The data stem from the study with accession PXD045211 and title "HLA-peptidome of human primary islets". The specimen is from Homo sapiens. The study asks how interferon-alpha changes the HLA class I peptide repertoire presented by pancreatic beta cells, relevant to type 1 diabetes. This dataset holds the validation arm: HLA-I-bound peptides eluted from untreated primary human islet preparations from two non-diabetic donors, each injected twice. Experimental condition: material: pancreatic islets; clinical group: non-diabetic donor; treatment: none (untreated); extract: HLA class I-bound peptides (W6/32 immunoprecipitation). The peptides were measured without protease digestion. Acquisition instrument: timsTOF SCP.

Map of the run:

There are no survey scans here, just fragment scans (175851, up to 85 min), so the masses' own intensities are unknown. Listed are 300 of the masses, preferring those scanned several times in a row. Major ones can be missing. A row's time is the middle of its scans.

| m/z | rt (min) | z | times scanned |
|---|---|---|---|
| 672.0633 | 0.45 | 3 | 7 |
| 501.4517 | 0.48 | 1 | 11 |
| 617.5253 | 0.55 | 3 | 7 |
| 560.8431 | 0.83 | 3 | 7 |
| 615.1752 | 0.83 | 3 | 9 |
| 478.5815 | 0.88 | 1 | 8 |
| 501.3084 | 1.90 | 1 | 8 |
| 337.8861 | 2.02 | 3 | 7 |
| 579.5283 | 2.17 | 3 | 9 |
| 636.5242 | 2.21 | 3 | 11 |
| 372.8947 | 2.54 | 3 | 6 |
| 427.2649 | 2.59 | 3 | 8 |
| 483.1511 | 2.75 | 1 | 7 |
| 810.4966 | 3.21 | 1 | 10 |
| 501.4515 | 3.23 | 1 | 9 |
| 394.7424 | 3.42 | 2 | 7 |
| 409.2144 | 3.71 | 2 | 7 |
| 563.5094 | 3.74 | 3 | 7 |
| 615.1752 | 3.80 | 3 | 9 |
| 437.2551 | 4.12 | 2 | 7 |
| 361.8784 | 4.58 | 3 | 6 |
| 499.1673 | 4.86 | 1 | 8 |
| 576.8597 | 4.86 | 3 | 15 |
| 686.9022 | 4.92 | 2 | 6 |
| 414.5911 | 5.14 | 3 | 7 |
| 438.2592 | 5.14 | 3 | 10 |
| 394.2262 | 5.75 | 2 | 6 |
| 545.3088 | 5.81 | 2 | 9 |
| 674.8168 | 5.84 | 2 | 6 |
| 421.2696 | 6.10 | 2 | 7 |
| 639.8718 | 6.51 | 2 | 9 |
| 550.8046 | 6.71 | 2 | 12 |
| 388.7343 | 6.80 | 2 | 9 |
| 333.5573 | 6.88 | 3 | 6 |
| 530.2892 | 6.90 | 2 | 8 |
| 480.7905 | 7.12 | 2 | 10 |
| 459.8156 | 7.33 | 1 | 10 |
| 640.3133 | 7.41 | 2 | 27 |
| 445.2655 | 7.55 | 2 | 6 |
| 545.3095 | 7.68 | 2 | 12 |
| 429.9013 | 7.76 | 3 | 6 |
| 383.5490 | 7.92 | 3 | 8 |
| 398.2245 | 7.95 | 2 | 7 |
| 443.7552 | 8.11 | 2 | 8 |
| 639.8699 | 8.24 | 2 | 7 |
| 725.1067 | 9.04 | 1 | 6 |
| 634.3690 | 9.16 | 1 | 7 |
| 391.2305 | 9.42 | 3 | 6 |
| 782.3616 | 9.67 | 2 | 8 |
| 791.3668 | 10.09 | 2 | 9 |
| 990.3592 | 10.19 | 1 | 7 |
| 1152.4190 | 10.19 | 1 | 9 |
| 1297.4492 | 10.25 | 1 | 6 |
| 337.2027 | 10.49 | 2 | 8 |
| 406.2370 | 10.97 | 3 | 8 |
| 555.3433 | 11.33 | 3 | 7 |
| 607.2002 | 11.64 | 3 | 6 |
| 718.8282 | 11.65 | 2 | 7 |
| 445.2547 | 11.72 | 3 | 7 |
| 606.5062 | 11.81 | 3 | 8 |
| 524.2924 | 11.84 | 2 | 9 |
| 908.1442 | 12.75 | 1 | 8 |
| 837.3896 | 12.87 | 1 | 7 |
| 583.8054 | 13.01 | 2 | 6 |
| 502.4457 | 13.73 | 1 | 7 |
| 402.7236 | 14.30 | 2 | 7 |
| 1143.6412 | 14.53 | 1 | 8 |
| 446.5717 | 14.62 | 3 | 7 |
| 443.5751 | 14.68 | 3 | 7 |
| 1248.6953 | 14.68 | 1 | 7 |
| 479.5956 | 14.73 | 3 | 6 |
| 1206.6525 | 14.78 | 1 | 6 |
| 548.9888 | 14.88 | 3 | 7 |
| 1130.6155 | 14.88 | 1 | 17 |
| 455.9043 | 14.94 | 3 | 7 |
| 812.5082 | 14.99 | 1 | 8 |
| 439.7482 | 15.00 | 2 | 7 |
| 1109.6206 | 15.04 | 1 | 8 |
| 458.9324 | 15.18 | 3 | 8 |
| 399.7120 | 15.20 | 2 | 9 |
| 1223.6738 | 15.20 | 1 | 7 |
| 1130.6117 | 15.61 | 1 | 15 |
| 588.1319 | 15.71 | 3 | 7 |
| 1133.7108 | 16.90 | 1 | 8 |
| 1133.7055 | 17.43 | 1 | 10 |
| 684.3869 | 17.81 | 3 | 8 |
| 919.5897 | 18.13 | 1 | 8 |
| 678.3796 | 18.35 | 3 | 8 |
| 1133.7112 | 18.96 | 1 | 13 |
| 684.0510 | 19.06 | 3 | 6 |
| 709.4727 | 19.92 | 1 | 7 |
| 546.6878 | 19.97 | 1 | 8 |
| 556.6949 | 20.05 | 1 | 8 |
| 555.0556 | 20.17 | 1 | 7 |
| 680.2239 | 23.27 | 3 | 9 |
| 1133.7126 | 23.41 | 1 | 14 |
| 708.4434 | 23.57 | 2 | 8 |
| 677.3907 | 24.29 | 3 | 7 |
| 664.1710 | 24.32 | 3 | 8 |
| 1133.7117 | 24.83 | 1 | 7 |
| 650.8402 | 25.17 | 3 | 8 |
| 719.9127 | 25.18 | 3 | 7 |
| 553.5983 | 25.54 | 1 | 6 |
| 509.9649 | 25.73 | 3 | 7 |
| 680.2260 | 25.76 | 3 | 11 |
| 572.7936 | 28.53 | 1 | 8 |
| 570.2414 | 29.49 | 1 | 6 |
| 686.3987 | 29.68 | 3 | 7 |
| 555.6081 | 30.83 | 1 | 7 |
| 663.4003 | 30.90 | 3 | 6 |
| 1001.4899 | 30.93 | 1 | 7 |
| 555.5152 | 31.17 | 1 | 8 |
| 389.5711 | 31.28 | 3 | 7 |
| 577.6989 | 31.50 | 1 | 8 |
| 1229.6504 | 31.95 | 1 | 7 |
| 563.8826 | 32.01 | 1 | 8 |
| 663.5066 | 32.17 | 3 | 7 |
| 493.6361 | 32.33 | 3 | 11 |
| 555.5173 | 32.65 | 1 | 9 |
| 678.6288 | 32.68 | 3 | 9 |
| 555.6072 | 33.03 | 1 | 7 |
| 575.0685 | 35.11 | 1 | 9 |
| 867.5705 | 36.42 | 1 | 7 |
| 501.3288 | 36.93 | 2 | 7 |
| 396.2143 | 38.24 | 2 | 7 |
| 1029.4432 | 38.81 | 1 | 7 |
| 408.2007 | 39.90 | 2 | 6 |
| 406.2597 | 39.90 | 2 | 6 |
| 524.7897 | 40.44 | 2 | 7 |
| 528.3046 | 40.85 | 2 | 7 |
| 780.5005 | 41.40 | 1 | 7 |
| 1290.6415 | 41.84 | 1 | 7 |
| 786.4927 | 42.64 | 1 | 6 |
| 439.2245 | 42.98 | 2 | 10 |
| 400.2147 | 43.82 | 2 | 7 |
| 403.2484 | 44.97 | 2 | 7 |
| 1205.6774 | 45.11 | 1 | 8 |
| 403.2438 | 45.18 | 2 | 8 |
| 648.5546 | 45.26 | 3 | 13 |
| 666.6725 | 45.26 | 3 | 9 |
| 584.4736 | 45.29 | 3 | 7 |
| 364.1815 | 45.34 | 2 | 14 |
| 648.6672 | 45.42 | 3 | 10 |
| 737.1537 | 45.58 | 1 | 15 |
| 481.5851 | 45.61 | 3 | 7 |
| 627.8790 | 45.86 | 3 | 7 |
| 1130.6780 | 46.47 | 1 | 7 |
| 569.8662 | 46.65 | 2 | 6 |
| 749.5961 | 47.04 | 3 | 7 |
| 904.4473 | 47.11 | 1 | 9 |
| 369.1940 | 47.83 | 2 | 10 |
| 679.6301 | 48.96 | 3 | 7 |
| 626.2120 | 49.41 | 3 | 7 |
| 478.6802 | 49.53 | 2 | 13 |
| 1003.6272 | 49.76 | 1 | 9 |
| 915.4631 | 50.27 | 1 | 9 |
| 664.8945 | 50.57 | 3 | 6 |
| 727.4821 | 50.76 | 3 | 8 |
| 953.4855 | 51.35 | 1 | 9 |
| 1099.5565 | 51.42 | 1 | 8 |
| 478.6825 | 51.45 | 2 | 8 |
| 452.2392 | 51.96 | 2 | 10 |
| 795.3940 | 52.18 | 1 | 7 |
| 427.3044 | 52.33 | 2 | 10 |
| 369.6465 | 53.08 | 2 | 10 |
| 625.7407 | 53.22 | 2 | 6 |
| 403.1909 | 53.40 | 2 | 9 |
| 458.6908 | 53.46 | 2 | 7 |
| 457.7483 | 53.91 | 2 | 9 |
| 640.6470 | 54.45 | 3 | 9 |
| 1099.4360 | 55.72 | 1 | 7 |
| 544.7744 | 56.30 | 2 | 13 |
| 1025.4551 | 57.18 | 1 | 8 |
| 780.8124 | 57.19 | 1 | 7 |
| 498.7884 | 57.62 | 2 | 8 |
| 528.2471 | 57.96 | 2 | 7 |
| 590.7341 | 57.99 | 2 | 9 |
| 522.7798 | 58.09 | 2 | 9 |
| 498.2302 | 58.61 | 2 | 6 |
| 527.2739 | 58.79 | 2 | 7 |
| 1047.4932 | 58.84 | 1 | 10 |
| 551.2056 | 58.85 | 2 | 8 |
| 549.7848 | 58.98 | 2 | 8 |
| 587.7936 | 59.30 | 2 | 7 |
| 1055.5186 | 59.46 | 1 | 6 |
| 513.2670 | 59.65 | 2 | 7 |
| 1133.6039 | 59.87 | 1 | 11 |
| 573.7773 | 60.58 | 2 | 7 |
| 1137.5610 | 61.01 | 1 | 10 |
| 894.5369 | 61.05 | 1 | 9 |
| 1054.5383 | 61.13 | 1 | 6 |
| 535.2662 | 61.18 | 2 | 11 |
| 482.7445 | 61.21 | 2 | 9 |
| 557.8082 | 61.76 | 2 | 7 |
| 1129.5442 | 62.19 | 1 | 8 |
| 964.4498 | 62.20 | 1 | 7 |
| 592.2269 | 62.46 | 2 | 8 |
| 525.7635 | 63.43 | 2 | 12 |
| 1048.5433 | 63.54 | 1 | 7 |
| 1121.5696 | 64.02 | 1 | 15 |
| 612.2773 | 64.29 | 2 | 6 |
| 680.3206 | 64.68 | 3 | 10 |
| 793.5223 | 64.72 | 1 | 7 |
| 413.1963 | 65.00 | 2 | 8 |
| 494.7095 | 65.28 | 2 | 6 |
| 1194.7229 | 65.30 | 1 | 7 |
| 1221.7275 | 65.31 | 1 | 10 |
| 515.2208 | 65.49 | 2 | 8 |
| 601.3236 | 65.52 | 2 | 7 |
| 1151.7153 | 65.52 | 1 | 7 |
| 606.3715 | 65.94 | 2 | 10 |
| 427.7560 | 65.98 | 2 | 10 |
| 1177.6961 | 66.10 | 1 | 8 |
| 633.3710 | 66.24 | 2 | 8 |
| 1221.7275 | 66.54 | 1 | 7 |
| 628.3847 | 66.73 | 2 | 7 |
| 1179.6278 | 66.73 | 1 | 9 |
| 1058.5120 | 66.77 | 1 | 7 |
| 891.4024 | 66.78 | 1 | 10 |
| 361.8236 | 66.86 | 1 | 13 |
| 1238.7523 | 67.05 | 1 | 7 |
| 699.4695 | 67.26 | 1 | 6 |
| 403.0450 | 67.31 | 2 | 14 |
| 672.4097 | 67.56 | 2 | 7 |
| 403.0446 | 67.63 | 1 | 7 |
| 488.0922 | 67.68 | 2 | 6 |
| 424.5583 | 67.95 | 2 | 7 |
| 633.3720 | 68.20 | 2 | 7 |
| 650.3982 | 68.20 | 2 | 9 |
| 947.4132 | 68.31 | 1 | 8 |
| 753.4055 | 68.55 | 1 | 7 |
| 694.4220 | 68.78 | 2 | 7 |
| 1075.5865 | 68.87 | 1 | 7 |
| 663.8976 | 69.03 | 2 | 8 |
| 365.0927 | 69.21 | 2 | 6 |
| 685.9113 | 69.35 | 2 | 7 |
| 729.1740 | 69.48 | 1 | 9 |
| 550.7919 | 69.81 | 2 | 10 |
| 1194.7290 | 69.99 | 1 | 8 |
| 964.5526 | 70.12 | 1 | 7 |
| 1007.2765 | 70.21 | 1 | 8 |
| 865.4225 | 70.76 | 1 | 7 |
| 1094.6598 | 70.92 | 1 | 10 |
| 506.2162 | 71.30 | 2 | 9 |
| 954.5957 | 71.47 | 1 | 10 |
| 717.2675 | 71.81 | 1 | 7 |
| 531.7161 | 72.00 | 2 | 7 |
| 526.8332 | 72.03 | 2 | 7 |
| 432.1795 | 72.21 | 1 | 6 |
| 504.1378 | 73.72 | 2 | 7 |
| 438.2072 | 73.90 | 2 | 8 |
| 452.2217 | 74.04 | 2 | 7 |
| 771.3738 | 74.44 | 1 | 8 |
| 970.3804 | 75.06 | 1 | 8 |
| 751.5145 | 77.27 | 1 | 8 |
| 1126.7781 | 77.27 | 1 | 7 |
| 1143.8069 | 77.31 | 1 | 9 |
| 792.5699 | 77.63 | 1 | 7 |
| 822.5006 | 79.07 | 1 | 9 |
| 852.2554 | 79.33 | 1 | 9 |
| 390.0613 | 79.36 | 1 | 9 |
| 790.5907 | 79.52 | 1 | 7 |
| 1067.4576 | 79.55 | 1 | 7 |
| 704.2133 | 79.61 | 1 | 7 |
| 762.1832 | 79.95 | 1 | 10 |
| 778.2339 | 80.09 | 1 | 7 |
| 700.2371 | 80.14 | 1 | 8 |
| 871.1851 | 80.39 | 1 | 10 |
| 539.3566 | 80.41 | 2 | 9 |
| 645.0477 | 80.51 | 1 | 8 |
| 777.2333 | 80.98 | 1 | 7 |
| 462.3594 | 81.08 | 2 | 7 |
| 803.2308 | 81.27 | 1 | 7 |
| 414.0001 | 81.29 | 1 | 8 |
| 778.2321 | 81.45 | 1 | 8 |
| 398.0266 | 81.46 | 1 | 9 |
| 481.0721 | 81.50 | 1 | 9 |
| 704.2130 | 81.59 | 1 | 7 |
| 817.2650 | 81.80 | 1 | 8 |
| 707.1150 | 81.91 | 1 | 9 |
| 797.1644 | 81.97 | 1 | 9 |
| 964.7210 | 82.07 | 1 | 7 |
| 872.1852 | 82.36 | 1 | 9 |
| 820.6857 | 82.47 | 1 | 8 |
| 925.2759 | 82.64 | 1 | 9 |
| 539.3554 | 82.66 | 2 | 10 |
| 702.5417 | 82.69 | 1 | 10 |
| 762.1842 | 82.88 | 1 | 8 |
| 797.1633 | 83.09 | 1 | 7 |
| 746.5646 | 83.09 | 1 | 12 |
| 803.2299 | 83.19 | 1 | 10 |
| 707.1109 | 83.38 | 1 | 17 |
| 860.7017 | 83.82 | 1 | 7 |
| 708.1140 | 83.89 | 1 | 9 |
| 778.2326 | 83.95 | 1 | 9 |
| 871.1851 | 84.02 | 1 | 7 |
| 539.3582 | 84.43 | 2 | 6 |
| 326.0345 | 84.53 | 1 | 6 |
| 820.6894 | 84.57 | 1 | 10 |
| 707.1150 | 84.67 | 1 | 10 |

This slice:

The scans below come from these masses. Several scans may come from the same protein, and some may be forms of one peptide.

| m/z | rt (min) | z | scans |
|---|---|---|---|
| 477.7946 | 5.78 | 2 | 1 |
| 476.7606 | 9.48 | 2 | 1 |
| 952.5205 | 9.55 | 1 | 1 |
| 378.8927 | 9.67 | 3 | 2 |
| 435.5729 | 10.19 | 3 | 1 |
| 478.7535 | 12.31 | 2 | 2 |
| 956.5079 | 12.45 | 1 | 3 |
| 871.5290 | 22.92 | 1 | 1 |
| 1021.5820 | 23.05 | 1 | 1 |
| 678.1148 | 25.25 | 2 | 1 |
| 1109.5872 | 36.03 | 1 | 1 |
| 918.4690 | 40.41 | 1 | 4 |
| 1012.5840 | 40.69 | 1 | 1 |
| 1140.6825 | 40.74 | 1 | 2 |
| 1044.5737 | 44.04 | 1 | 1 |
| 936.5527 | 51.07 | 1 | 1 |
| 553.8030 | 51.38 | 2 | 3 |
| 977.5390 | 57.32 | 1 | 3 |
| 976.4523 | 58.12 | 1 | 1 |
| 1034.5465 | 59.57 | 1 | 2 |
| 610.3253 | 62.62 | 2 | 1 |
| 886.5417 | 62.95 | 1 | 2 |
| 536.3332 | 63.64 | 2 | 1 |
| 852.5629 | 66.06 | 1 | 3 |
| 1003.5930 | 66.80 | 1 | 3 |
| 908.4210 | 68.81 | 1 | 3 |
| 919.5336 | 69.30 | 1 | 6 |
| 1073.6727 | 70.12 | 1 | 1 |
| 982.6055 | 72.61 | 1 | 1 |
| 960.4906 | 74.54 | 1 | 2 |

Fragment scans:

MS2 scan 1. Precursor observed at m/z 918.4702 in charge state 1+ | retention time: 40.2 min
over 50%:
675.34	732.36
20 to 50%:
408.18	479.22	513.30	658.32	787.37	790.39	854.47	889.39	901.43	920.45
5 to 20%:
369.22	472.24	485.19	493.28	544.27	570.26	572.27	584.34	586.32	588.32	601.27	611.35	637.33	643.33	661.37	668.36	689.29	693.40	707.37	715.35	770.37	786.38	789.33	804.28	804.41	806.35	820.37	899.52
What each peak is: 408.18 y3 +M(ox)EL, 479.22 y4 +A, 369.22 b4, 658.32 b7 +AAM(ox), 787.37 b8 +E, 493.28 b6-H2O, 854.47 prec-CH4SO, 901.43 prec-NH3
Rank 1: SPALAAM(ox)EL [weak] or SVGPVAM(ox)EL [very weak]
More than one peptide fits the precursor and some of the fragments.

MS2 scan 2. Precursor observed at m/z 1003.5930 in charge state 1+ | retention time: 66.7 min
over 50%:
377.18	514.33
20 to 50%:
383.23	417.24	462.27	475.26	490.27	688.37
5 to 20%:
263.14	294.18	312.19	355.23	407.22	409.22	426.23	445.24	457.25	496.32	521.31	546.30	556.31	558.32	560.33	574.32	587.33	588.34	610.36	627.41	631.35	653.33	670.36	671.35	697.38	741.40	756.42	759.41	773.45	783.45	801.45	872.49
What each peak is: 514.33 y5, 627.41 y6 +L, 263.14 b2 +YV, 377.18 b3 +N, 490.27 b4 +L, 587.33 b5 +P, 688.37 b6 +T, 801.45 b7 +I, 872.49 b8 +A, 496.32 y5-H2O, 670.36 b6-H2O, 671.35 b6-NH3, 783.45 b7-H2O, 462.27 a4, 773.45 a7, 294.18 internal LPT-H2O, 312.19 internal LPT, 383.23 internal PTIA, 426.23 internal NLPT, 588.34 b5 iso1
Rank 1: YVNLPTIAL [very strong]

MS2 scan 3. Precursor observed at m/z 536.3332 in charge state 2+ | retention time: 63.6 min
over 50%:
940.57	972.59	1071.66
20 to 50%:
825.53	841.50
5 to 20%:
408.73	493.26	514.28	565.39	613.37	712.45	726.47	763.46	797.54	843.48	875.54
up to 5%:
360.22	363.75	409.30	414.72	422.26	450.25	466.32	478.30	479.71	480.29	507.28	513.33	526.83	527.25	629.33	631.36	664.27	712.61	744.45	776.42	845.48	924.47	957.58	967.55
What each peak is: 360.22 y3 +LDL, 507.28 y4 +F, 875.54 y7 +IRV, 972.59 y8 +P, 466.32 b4, 565.39 b5 +V, 712.45 b6 +F, 825.53 b7 +L, 940.57 b8 +D, 744.45 y6-H2O, 478.30 y8-NH3²⁺, 797.54 a7, 1071.66 prec, 726.47 internal PIRVFL
Rank 1: VPIRVFLDL [very strong]

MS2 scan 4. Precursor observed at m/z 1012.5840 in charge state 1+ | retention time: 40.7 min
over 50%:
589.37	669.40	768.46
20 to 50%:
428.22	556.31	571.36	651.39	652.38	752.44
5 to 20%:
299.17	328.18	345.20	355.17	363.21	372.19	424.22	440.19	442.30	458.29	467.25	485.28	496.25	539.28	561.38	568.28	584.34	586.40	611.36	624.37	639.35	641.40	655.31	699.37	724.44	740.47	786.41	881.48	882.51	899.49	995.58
What each peak is: 699.37 y5, 786.41 y6 +S, 899.49 y7 +L, 442.30 b4, 589.37 b5 +F, 752.44 b6 +Y, 881.48 b7 +E, 571.36 b5-H2O, 561.38 a5, 724.44 a6, 363.21 internal SKF, 440.19 internal FYE, 568.28 internal KFYE
Rank 1: LLSKFYEL [very strong]

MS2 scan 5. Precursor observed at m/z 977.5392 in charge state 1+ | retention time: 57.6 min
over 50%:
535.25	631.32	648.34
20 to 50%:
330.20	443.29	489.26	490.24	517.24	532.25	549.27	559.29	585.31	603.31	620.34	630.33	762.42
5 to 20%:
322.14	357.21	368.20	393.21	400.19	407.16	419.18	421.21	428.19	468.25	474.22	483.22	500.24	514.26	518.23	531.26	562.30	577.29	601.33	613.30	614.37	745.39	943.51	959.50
What each peak is: 330.20 y3 +PTI, 443.29 y4 +L, 322.14 b3 +ASY, 421.21 b4 +V, 535.25 b5 +N, 648.34 b6 +L, 745.39 b7 +P, 517.24 b5-H2O, 518.23 b5-NH3, 630.33 b6-H2O, 631.32 b6-NH3, 393.21 a4, 620.34 a6
Rank 1: ASYVNLPTI [very strong]

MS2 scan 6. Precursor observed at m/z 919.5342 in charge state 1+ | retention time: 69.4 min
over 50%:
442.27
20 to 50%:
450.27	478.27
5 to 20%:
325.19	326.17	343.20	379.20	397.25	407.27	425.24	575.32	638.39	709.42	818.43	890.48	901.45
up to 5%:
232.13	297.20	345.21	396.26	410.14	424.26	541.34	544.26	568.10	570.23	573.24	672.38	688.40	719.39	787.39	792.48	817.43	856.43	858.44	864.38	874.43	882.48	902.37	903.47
What each peak is: 232.13 y2 +NV, 345.21 y3 +L, 442.27 y4 +P, 541.34 y5 +V, 638.39 y6 +P, 709.42 y7 +A, 379.20 b4, 478.27 b5 +V, 575.32 b6 +P, 688.40 b7 +L, 424.26 y4-H2O, 425.24 y4-NH3, 450.27 a5, 325.19 internal PLN, 407.27 internal PVPL
Rank 1: (pyro)-QVAPVPLNV [very strong]

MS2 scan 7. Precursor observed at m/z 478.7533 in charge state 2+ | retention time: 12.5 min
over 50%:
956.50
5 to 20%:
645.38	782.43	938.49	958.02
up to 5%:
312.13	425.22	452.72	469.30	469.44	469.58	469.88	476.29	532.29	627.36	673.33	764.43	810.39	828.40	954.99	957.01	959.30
What each peak is: 532.29 y4, 645.38 y5 +L, 782.43 y6 +H, 312.13 b3 +SSH, 425.22 b4 +L, 673.33 b6 +FT, 810.39 b7 +H, 627.36 y5-H2O, 764.43 y6-H2O, 956.50 prec
Rank 1: SSHLFTHK [very strong]

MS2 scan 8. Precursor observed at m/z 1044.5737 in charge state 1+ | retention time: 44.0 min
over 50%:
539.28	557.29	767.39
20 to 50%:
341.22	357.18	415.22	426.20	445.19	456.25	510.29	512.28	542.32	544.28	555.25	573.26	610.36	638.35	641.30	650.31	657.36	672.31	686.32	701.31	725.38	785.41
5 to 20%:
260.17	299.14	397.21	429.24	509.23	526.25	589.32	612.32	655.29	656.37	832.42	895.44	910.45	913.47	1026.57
What each peak is: 260.17 y2 +QL, 589.32 y5 +TVE, 832.42 y7 +QD, 341.22 b3 +VLQ, 456.25 b4 +D, 557.29 b5 +T, 656.37 b6 +V, 785.41 b7 +E, 913.47 b8 +Q, 539.28 b5-H2O, 638.35 b6-H2O, 767.39 b7-H2O, 895.44 b8-H2O, 1026.57 prec-H2O, 357.18 internal LQD, 445.19 internal DTVE
Rank 1: VLQDTVEQL [very strong]

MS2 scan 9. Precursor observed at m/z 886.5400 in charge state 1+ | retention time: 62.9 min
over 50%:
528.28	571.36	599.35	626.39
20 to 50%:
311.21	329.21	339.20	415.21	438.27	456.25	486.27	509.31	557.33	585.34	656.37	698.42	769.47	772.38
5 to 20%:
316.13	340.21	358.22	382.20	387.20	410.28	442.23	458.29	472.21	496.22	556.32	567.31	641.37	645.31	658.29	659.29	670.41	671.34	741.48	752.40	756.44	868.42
What each peak is: 458.29 y5, 626.39 y7 +PA, 358.22 b3 +FLP, 486.27 b5 +AG, 599.35 b6 +I, 698.42 b7 +V, 769.47 b8 +A, 571.36 a6, 741.48 a8, 339.20 internal LPAG, 438.27 internal PAGIV, 509.31 internal PAGIVA
Rank 1: FLPAGIVAV [very strong]

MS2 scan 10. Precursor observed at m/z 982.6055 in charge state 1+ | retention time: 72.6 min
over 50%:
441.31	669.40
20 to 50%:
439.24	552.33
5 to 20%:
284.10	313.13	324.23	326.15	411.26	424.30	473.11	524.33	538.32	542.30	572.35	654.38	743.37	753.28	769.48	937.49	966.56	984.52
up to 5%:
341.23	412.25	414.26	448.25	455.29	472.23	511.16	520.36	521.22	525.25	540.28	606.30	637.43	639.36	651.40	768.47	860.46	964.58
What each peak is: 441.31 y4, 572.35 y5 +M, 669.40 y6 +P, 768.47 y7 +V, 411.26 b4, 542.30 b5 +M, 639.36 b6 +P, 964.58 prec-H2O, 324.23 internal PLL, 326.15 internal PMP, 439.24 internal PMPL, 552.33 internal PMPLL, 412.25 b4 iso1
Rank 1: TLVPMPLLV [very strong]

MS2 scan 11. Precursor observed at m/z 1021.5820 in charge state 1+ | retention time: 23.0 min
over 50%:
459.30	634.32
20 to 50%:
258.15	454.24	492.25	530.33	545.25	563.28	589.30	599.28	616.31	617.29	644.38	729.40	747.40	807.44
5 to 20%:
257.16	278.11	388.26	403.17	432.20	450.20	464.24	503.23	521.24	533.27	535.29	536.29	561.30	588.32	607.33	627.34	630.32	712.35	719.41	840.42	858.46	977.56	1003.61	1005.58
What each peak is: 388.26 y3 +IQK, 459.30 y4 +A, 530.33 y5 +A, 644.38 y6 +N, 807.44 y7 +Y, 492.25 b4, 563.28 b5 +A, 634.32 b6 +A, 747.40 b7 +I, 257.16 y2-H2O, 627.34 y6-NH3, 616.31 b6-H2O, 617.29 b6-NH3, 729.40 b7-H2O, 858.46 b8-NH3, 535.29 a5, 719.41 a7, 278.11 internal YN
Rank 1: TIYNAAIQK [very strong]

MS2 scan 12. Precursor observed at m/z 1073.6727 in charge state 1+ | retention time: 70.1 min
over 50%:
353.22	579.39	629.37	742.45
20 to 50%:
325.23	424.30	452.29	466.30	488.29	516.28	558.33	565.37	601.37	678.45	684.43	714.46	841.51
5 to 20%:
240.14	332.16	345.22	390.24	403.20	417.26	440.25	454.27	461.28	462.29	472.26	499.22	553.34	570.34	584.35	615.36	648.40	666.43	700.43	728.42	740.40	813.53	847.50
What each peak is: 684.43 y7, 847.50 y8 +Y, 390.24 b3 +ILY, 558.33 b5 +PA, 629.37 b6 +A, 742.45 b7 +I, 841.51 b8 +V, 601.37 a6, 714.46 a7, 813.53 a8, 240.14 internal PAA, 332.16 internal YPA, 353.22 internal PAAI, 403.20 internal YPAA, 452.29 internal PAAIV, 553.34 internal PAAIVT
Rank 1: ILYPAAIVTI [strong]

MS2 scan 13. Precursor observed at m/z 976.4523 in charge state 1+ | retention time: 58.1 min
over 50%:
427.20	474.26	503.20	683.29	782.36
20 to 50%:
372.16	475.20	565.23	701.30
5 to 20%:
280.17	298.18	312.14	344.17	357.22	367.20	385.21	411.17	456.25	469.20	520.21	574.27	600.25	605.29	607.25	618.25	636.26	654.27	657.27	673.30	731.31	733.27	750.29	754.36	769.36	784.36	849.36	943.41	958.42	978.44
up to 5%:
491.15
What each peak is: 474.26 y5, 605.29 y6 +M, 372.16 b3 +(pyro)-QPY, 503.20 b4 +M, 600.25 b5 +P, 701.30 b6 +T, 456.25 y5-H2O, 683.29 b6-H2O, 782.36 b7-H2O, 344.17 a3, 475.20 a4, 673.30 a6, 280.17 internal PTV-H2O, 298.18 internal PTV, 385.21 internal PTVS
Rank 1: (pyro)-QPYMPTVSA [very strong]

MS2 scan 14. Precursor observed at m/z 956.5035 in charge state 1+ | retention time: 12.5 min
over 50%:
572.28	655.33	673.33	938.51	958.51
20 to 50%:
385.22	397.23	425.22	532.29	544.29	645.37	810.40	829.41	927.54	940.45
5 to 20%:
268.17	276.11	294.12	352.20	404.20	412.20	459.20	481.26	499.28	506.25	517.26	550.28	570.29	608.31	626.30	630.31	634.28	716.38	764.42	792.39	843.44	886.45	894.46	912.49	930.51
The same neutral mass as scan 7, in a different charge state and at about the same time. Recurring here: that scan's b4, b6, b7, y4 and y5.
What each peak is: 385.22 y3 +THK, 532.29 y4 +F, 645.37 y5 +L, 425.22 b4, 572.28 b5 +F, 673.33 b6 +T, 810.40 b7 +H, 764.42 y6-H2O, 655.33 b6-H2O, 792.39 b7-H2O, 397.23 a4, 544.29 a5, 938.51 prec-H2O
Rank 1: SSHLFTHK [very strong]

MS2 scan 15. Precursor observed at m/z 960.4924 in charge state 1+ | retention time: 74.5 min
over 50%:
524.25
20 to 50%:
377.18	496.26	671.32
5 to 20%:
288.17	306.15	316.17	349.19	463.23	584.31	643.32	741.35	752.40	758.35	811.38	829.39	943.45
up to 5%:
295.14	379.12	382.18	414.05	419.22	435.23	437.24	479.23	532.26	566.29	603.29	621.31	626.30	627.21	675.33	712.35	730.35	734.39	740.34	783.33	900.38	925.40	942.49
What each peak is: 437.24 y4, 584.31 y5 +F, 752.40 y7 +PA, 306.15 b3 +(pyro)-QPP, 377.18 b4 +A, 524.25 b5 +F, 671.32 b6 +F, 758.35 b7 +S, 829.39 b8 +A, 566.29 y5-H2O, 734.39 y7-H2O, 740.34 b7-H2O, 811.38 b8-H2O, 349.19 a4, 496.26 a5, 643.32 a6, 943.45 prec-NH3, 295.14 internal FF, 316.17 internal PAF, 382.18 internal FFS, 463.23 internal PAFF, 621.31 internal PAFFSA
Rank 1: (pyro)-QPPAFFSAL [very strong]

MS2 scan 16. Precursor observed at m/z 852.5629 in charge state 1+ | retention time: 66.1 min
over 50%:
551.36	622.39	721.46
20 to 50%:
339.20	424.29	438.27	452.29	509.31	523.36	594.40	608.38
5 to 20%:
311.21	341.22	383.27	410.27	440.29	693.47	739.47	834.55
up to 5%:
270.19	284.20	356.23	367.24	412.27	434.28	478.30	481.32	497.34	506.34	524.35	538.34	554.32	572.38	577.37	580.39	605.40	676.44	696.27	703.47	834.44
What each peak is: 739.47 y8, 339.20 b4, 452.29 b5 +I, 551.36 b6 +V, 622.39 b7 +A, 721.46 b8 +V, 284.20 y3-H2O, 383.27 y4-H2O, 434.28 b5-H2O, 311.21 a4, 424.29 a5, 523.36 a6, 594.40 a7, 693.47 a8, 834.55 prec-H2O, 270.19 internal GIV, 341.22 internal AGIV, 438.27 internal PAGIV, 509.31 internal PAGIVA, 524.35 a6 iso1
Rank 1: LPAGIVAVL [moderate] or IPQLVGIL [very weak]
More than one peptide fits the precursor and some of the fragments.

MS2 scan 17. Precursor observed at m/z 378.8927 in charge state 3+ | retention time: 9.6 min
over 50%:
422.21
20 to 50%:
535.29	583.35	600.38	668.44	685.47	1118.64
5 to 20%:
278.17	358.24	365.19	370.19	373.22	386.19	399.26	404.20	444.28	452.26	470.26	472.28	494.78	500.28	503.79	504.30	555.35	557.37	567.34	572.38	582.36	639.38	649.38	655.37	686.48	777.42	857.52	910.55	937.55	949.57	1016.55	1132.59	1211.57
What each peak is: 365.19 y3 +SMK, 422.21 y4 +G, 535.29 y5 +I, 777.42 y7 +EL, 503.79 y9²⁺ +TK, 600.38 b5, 857.52 b8 +IGS, 494.78 b9²⁺ +M, 404.20 y4-H2O, 470.26 b4-NH3, 582.36 b5-H2O, 583.35 b5-NH3, 572.38 a5, 373.22 prec-NH3³⁺, 472.28 internal TKEL, 504.30 y9²⁺ iso1
Rank 1: KTKELIGSMK [very strong]

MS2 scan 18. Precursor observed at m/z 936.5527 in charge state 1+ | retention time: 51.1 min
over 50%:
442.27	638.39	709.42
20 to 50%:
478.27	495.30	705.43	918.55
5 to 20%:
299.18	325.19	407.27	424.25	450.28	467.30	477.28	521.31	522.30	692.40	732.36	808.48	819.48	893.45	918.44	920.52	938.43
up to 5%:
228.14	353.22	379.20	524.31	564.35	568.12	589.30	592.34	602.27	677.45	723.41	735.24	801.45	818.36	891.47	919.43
Compared with scan 6, this peptide measures about 17.02 Da heavier. Recurring here: that scan's y4, y6 and y7. Shifted by that mass: that scan's b5 to 495.30, b6 to 592.34, b7 to 705.43.
What each peak is: 442.27 y4, 638.39 y6 +PV, 709.42 y7 +A, 808.48 y8 +V, 228.14 b2 +QV, 299.18 b3 +A, 495.30 b5 +PV, 592.34 b6 +P, 705.43 b7 +L, 819.48 b8 +N, 424.25 y4-H2O, 524.31 y5-NH3, 692.40 y7-NH3, 379.20 b4-NH3, 477.28 b5-H2O, 478.27 b5-NH3, 801.45 b8-H2O, 467.30 a5, 564.35 a6, 918.55 prec-H2O, 325.19 internal PLN, 407.27 internal PVPL, 521.31 internal PVPLN
Rank 1: QVAPVPLNV [very strong]

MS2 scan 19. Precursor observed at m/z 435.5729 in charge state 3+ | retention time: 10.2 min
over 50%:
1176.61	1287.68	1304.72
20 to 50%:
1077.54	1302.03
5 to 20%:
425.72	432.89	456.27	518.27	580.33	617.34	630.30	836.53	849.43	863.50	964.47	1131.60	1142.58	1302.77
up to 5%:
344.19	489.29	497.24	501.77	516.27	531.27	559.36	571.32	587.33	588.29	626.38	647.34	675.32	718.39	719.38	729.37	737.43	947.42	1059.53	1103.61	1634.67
What each peak is: 617.34 y5, 718.39 y6 +T, 849.43 y7 +M, 964.47 y8 +D, 1077.54 y9 +I, 1176.61 y10 +V, 456.27 b4, 587.33 b5 +M, 947.42 y8-NH3, 1059.53 y9-H2O, 1304.72 prec
Rank 1: KVIDMTGREQK [strong]

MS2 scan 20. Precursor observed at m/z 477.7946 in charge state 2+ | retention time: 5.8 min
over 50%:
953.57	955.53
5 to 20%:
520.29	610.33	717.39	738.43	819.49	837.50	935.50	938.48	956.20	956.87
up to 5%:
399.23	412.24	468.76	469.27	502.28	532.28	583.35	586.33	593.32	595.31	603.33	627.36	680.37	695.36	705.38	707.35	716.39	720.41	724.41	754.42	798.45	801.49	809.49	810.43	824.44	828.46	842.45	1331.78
What each peak is: 798.45 y8, 610.33 b6, 738.43 b7 +K, 837.50 b8 +V, 593.32 b6-NH3, 720.41 b7-H2O, 819.49 b8-H2O, 809.49 a8, 469.27 prec-NH3²⁺
Rank 1: RTAPPSKVV [strong]

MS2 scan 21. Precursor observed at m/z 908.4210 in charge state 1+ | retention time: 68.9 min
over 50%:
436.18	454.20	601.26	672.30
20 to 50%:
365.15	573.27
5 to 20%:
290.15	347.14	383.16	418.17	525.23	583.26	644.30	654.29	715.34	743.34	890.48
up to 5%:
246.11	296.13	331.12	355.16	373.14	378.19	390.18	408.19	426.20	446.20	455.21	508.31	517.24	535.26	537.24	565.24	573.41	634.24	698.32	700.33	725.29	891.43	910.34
What each peak is: 700.33 y7, 296.13 b3 +(pyro)-QPS, 383.16 b4 +S, 454.20 b5 +A, 601.26 b6 +F, 672.30 b7 +A, 743.34 b8 +A, 290.15 y3-H2O, 365.15 b4-H2O, 436.18 b5-H2O, 583.26 b6-H2O, 654.29 b7-H2O, 355.16 a4, 426.20 a5, 573.27 a6, 644.30 a7, 715.34 a8, 246.11 internal SSA
Rank 1: (pyro)-QPSSAFAAF [very strong]

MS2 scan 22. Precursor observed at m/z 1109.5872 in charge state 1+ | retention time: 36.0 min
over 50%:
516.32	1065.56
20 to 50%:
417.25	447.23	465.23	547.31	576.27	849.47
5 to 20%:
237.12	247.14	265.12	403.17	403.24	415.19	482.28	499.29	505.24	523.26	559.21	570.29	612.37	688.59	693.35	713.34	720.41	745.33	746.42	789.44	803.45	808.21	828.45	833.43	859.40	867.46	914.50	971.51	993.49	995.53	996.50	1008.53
What each peak is: 417.25 y3 +REL, 516.32 y4 +V, 746.42 y6 +TE, 1008.53 y8 +YV, 265.12 b2 +TY, 465.23 b4 +VT, 693.35 b6 +EV, 849.47 b7 +R, 499.29 y4-NH3, 828.45 y7-NH3, 447.23 b4-H2O, 576.27 b5-H2O, 237.12 a2
Rank 1: TYVTEVREL [very strong]

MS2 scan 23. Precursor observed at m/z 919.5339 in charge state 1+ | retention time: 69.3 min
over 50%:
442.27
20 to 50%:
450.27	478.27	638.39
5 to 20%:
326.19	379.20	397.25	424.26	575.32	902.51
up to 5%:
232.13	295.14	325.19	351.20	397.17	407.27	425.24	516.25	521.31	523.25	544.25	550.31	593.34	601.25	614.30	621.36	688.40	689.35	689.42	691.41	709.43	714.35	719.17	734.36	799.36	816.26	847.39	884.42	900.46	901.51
Same precursor as scan 6 and at about the same time. Shared peaks include scan 6's b4, b5, b6, b7, y2, y4, y6 and y7.
What each peak is: 232.13 y2 +NV, 442.27 y4 +PL, 638.39 y6 +PV, 709.43 y7 +A, 379.20 b4, 478.27 b5 +V, 575.32 b6 +P, 688.40 b7 +L, 424.26 y4-H2O, 425.24 y4-NH3, 621.36 y6-NH3, 351.20 a4, 450.27 a5, 901.51 prec-H2O, 902.51 prec-NH3, 325.19 internal PLN, 407.27 internal PVPL, 521.31 internal PVPLN
Rank 1: (pyro)-QVAPVPLNV [very strong]

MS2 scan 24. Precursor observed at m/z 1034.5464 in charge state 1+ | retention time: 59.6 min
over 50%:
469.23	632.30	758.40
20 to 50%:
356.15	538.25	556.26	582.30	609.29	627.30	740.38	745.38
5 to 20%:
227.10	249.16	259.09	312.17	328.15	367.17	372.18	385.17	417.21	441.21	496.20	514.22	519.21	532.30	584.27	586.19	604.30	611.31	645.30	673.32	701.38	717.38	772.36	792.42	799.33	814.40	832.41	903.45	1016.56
What each peak is: 532.30 y5, 758.40 y7 +PE, 632.30 b5, 745.38 b6 +L, 832.41 b7 +S, 903.45 b8 +A, 740.38 y7-H2O, 814.40 b7-H2O, 249.16 a2, 604.30 a5, 717.38 a6, 356.15 internal PEE, 372.18 internal EEL, 469.23 internal LPEE, 556.26 internal PEELS, 627.30 internal PEELSA
Rank 1: YLPEELSAL [very strong]

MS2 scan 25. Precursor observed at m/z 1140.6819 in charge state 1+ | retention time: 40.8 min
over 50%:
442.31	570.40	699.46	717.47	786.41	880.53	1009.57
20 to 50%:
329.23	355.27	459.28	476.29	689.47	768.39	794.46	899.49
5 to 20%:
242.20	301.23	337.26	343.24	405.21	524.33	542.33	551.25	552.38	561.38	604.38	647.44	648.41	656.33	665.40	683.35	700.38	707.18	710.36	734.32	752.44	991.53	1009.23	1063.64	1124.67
Compared with scan 4, this peptide measures about 128.10 Da heavier. Recurring here: that scan's y6 and y7. Moved by the same mass: that scan's b4 to 570.40 (b5 here), b5 to 717.47 (b6 here), b6 to 880.53 (b7 here), b7 to 1009.57 (b8 here).
What each peak is: 786.41 y6, 899.49 y7 +L, 355.27 b3 +KLL, 442.31 b4 +S, 570.40 b5 +K, 717.47 b6 +F, 880.53 b7 +Y, 1009.57 b8 +E, 768.39 y6-H2O, 552.38 b5-H2O, 699.46 b6-H2O, 689.47 a6, 476.29 internal LSKF
Rank 1: KLLSKFYEL [very strong]

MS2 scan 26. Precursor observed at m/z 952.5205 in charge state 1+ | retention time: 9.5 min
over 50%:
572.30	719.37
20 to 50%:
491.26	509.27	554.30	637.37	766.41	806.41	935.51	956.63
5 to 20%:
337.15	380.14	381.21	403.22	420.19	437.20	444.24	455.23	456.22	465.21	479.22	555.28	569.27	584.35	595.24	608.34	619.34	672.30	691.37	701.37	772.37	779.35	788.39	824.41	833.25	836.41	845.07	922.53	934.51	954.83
What each peak is: 381.21 y3 +FSK, 509.27 y4 +Q, 637.37 y5 +K, 766.41 y6 +E, 444.24 b4, 572.30 b5 +Q, 719.37 b6 +F, 806.41 b7 +S, 491.26 y4-H2O, 836.41 y7-NH3, 554.30 b5-H2O, 555.28 b5-NH3, 701.37 b6-H2O, 788.39 b7-H2O, 691.37 a6, 934.51 prec-H2O
Rank 1: VSEKQFSK [very strong]

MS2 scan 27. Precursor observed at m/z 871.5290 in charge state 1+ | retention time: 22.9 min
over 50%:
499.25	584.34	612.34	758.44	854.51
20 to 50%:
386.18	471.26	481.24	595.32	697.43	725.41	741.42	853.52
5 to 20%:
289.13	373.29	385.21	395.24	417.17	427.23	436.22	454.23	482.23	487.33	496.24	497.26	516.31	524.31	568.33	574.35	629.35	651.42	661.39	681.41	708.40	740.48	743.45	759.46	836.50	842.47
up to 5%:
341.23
What each peak is: 373.29 y3 +LLK, 487.33 y4 +N, 574.35 y5 +S, 661.39 y6 +S, 758.44 y7 +P, 385.21 b4, 499.25 b5 +N, 612.34 b6 +L, 725.41 b7 +L, 741.42 y7-NH3, 481.24 b5-H2O, 482.23 b5-NH3, 595.32 b6-NH3, 708.40 b7-NH3, 471.26 a5, 584.34 a6, 697.43 a7, 853.52 prec-H2O, 854.51 prec-NH3, 341.23 internal NLL
Rank 1: LPSSNLLK [very strong]

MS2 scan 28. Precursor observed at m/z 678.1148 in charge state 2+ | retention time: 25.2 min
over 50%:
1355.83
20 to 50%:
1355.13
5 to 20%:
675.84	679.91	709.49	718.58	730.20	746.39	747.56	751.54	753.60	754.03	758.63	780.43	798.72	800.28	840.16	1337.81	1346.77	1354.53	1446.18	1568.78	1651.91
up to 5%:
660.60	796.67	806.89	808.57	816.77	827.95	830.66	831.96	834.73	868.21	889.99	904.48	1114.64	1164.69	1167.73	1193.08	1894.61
What each peak is: none
Rank 1: unassigned

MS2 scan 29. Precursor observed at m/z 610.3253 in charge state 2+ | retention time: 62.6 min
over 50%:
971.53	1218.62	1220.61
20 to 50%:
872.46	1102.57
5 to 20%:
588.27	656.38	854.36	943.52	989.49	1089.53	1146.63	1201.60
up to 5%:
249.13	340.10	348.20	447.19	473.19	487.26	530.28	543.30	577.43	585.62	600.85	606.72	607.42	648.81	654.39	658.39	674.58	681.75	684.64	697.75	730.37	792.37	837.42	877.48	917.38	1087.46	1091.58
What each peak is: 249.13 y2 +MV, 348.20 y3 +V, 792.37 y7, 1091.58 y9 +LW, 543.30 b4, 656.38 b5 +I, 872.46 b7 +SE, 971.53 b8 +V, 1102.57 b9 +M, 943.52 a8, 447.19 internal SEVM
Rank 1: KLWDISEVMV [very strong]

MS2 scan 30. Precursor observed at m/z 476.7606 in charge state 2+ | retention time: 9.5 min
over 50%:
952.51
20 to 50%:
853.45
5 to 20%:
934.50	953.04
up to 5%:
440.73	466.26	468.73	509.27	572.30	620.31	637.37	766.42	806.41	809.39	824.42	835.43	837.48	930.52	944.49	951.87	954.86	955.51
The same neutral mass as scan 26, at another charge and at about the same time. Shared peaks include that scan's b5, b7, y4, y5 and y6.
What each peak is: 509.27 y4, 637.37 y5 +K, 766.42 y6 +E, 853.45 y7 +S, 572.30 b5, 806.41 b7 +FS, 835.43 y7-H2O, 952.51 prec
Rank 1: VSEKQFSK [very strong]

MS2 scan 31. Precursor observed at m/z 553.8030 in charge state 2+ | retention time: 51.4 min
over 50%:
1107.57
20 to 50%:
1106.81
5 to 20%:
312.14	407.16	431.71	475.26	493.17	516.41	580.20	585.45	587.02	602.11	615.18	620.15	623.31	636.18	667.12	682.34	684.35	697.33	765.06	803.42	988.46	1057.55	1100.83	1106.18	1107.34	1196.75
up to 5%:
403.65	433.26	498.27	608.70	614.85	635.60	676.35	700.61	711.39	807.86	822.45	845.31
What each peak is: none
Rank 1: no confident match

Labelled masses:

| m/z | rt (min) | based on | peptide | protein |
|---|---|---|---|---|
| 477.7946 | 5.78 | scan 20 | RTAPPSKVV | XRN1 |
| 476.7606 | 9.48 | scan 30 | VSEKQFSK | RPL22L1 |
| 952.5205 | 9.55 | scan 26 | VSEKQFSK | RPL22L1 |
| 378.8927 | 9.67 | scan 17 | KTKELIGSMK | UTP18 |
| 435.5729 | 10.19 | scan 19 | KVIDMTGREQK | TFIP11 |
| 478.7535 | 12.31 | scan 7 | SSHLFTHK | ZNF697 |
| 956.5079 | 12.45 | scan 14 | SSHLFTHK | ZNF697 |
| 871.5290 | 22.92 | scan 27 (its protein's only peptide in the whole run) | LPSSNLLK | STBD1 (rests on one peptide) |
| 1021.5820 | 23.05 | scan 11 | TIYNAAIQK | PRMT9 |
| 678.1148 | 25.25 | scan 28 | unassigned | - |
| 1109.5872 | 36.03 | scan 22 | TYVTEVREL | KTN1 |
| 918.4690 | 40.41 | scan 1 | SPALAAM(ox)EL (uncertain) | SNRNP200, if the peptide is right |
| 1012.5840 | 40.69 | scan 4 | LLSKFYEL | USP48 |
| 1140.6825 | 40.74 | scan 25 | KLLSKFYEL | USP48 |
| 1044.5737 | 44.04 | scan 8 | VLQDTVEQL | MARS1 |
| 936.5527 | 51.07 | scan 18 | QVAPVPLNV | KTN1 |
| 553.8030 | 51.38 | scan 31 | unassigned | - |
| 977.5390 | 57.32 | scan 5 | ASYVNLPTI | RPSA2 (or a close relative) |
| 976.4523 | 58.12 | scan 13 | (pyro)-QPYMPTVSA | MARS1 |
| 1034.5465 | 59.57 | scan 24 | YLPEELSAL | MARS1 |
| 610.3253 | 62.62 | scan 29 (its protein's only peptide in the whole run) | KLWDISEVMV | RDH14 (rests on one peptide) |
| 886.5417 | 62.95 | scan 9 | FLPAGIVAV | ECD |
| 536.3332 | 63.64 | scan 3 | VPIRVFLDL | PRMT9 |
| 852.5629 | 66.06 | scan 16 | LPAGIVAVL (uncertain) | ECD, if the peptide is right |
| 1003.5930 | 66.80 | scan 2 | YVNLPTIAL | RPSA2 (or a close relative) |
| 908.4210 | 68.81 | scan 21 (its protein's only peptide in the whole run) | (pyro)-QPSSAFAAF | C3 (rests on one peptide) |
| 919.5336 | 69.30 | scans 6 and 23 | (pyro)-QVAPVPLNV | KTN1 |
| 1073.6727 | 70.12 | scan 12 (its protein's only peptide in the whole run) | ILYPAAIVTI | RAB3GAP2 (rests on one peptide) |
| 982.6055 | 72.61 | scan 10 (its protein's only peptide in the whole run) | TLVPMPLLV | ARHGEF38 (rests on one peptide) |
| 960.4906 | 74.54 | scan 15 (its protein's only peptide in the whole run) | (pyro)-QPPAFFSAL | RNF103 (rests on one peptide) |

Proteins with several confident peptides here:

- Scans 2 and 5: 2 peptides of Small ribosomal subunit protein uS2B (RPSA2, A0A8I5KQE6). These scans cover residues 137-147 of its 295 residues. Each could also come from a close relative.
- Scans 3 and 11: 2 peptides of Protein arginine N-methyltransferase 9 (PRMT9, Q6P2P2). These scans cover residues 164-172 and 734-742 of its 845 residues.
- Scans 4 and 25: 2 peptides of Ubiquitin carboxyl-terminal hydrolase 48 (USP48, Q86UV5). These scans cover residues 231-239 of its 1035 residues.
- Scans 6, 18, 22 and 23: 2 peptides of Kinectin (KTN1, Q86UP2). These scans cover residues 96-104 and 1222-1230 of its 1357 residues.
- Scans 8, 13 and 24: 3 peptides of Methionine--tRNA ligase, cytoplasmic (MARS1, P56192). These scans cover residues 161-169, 379-387 and 757-765 of its 900 residues.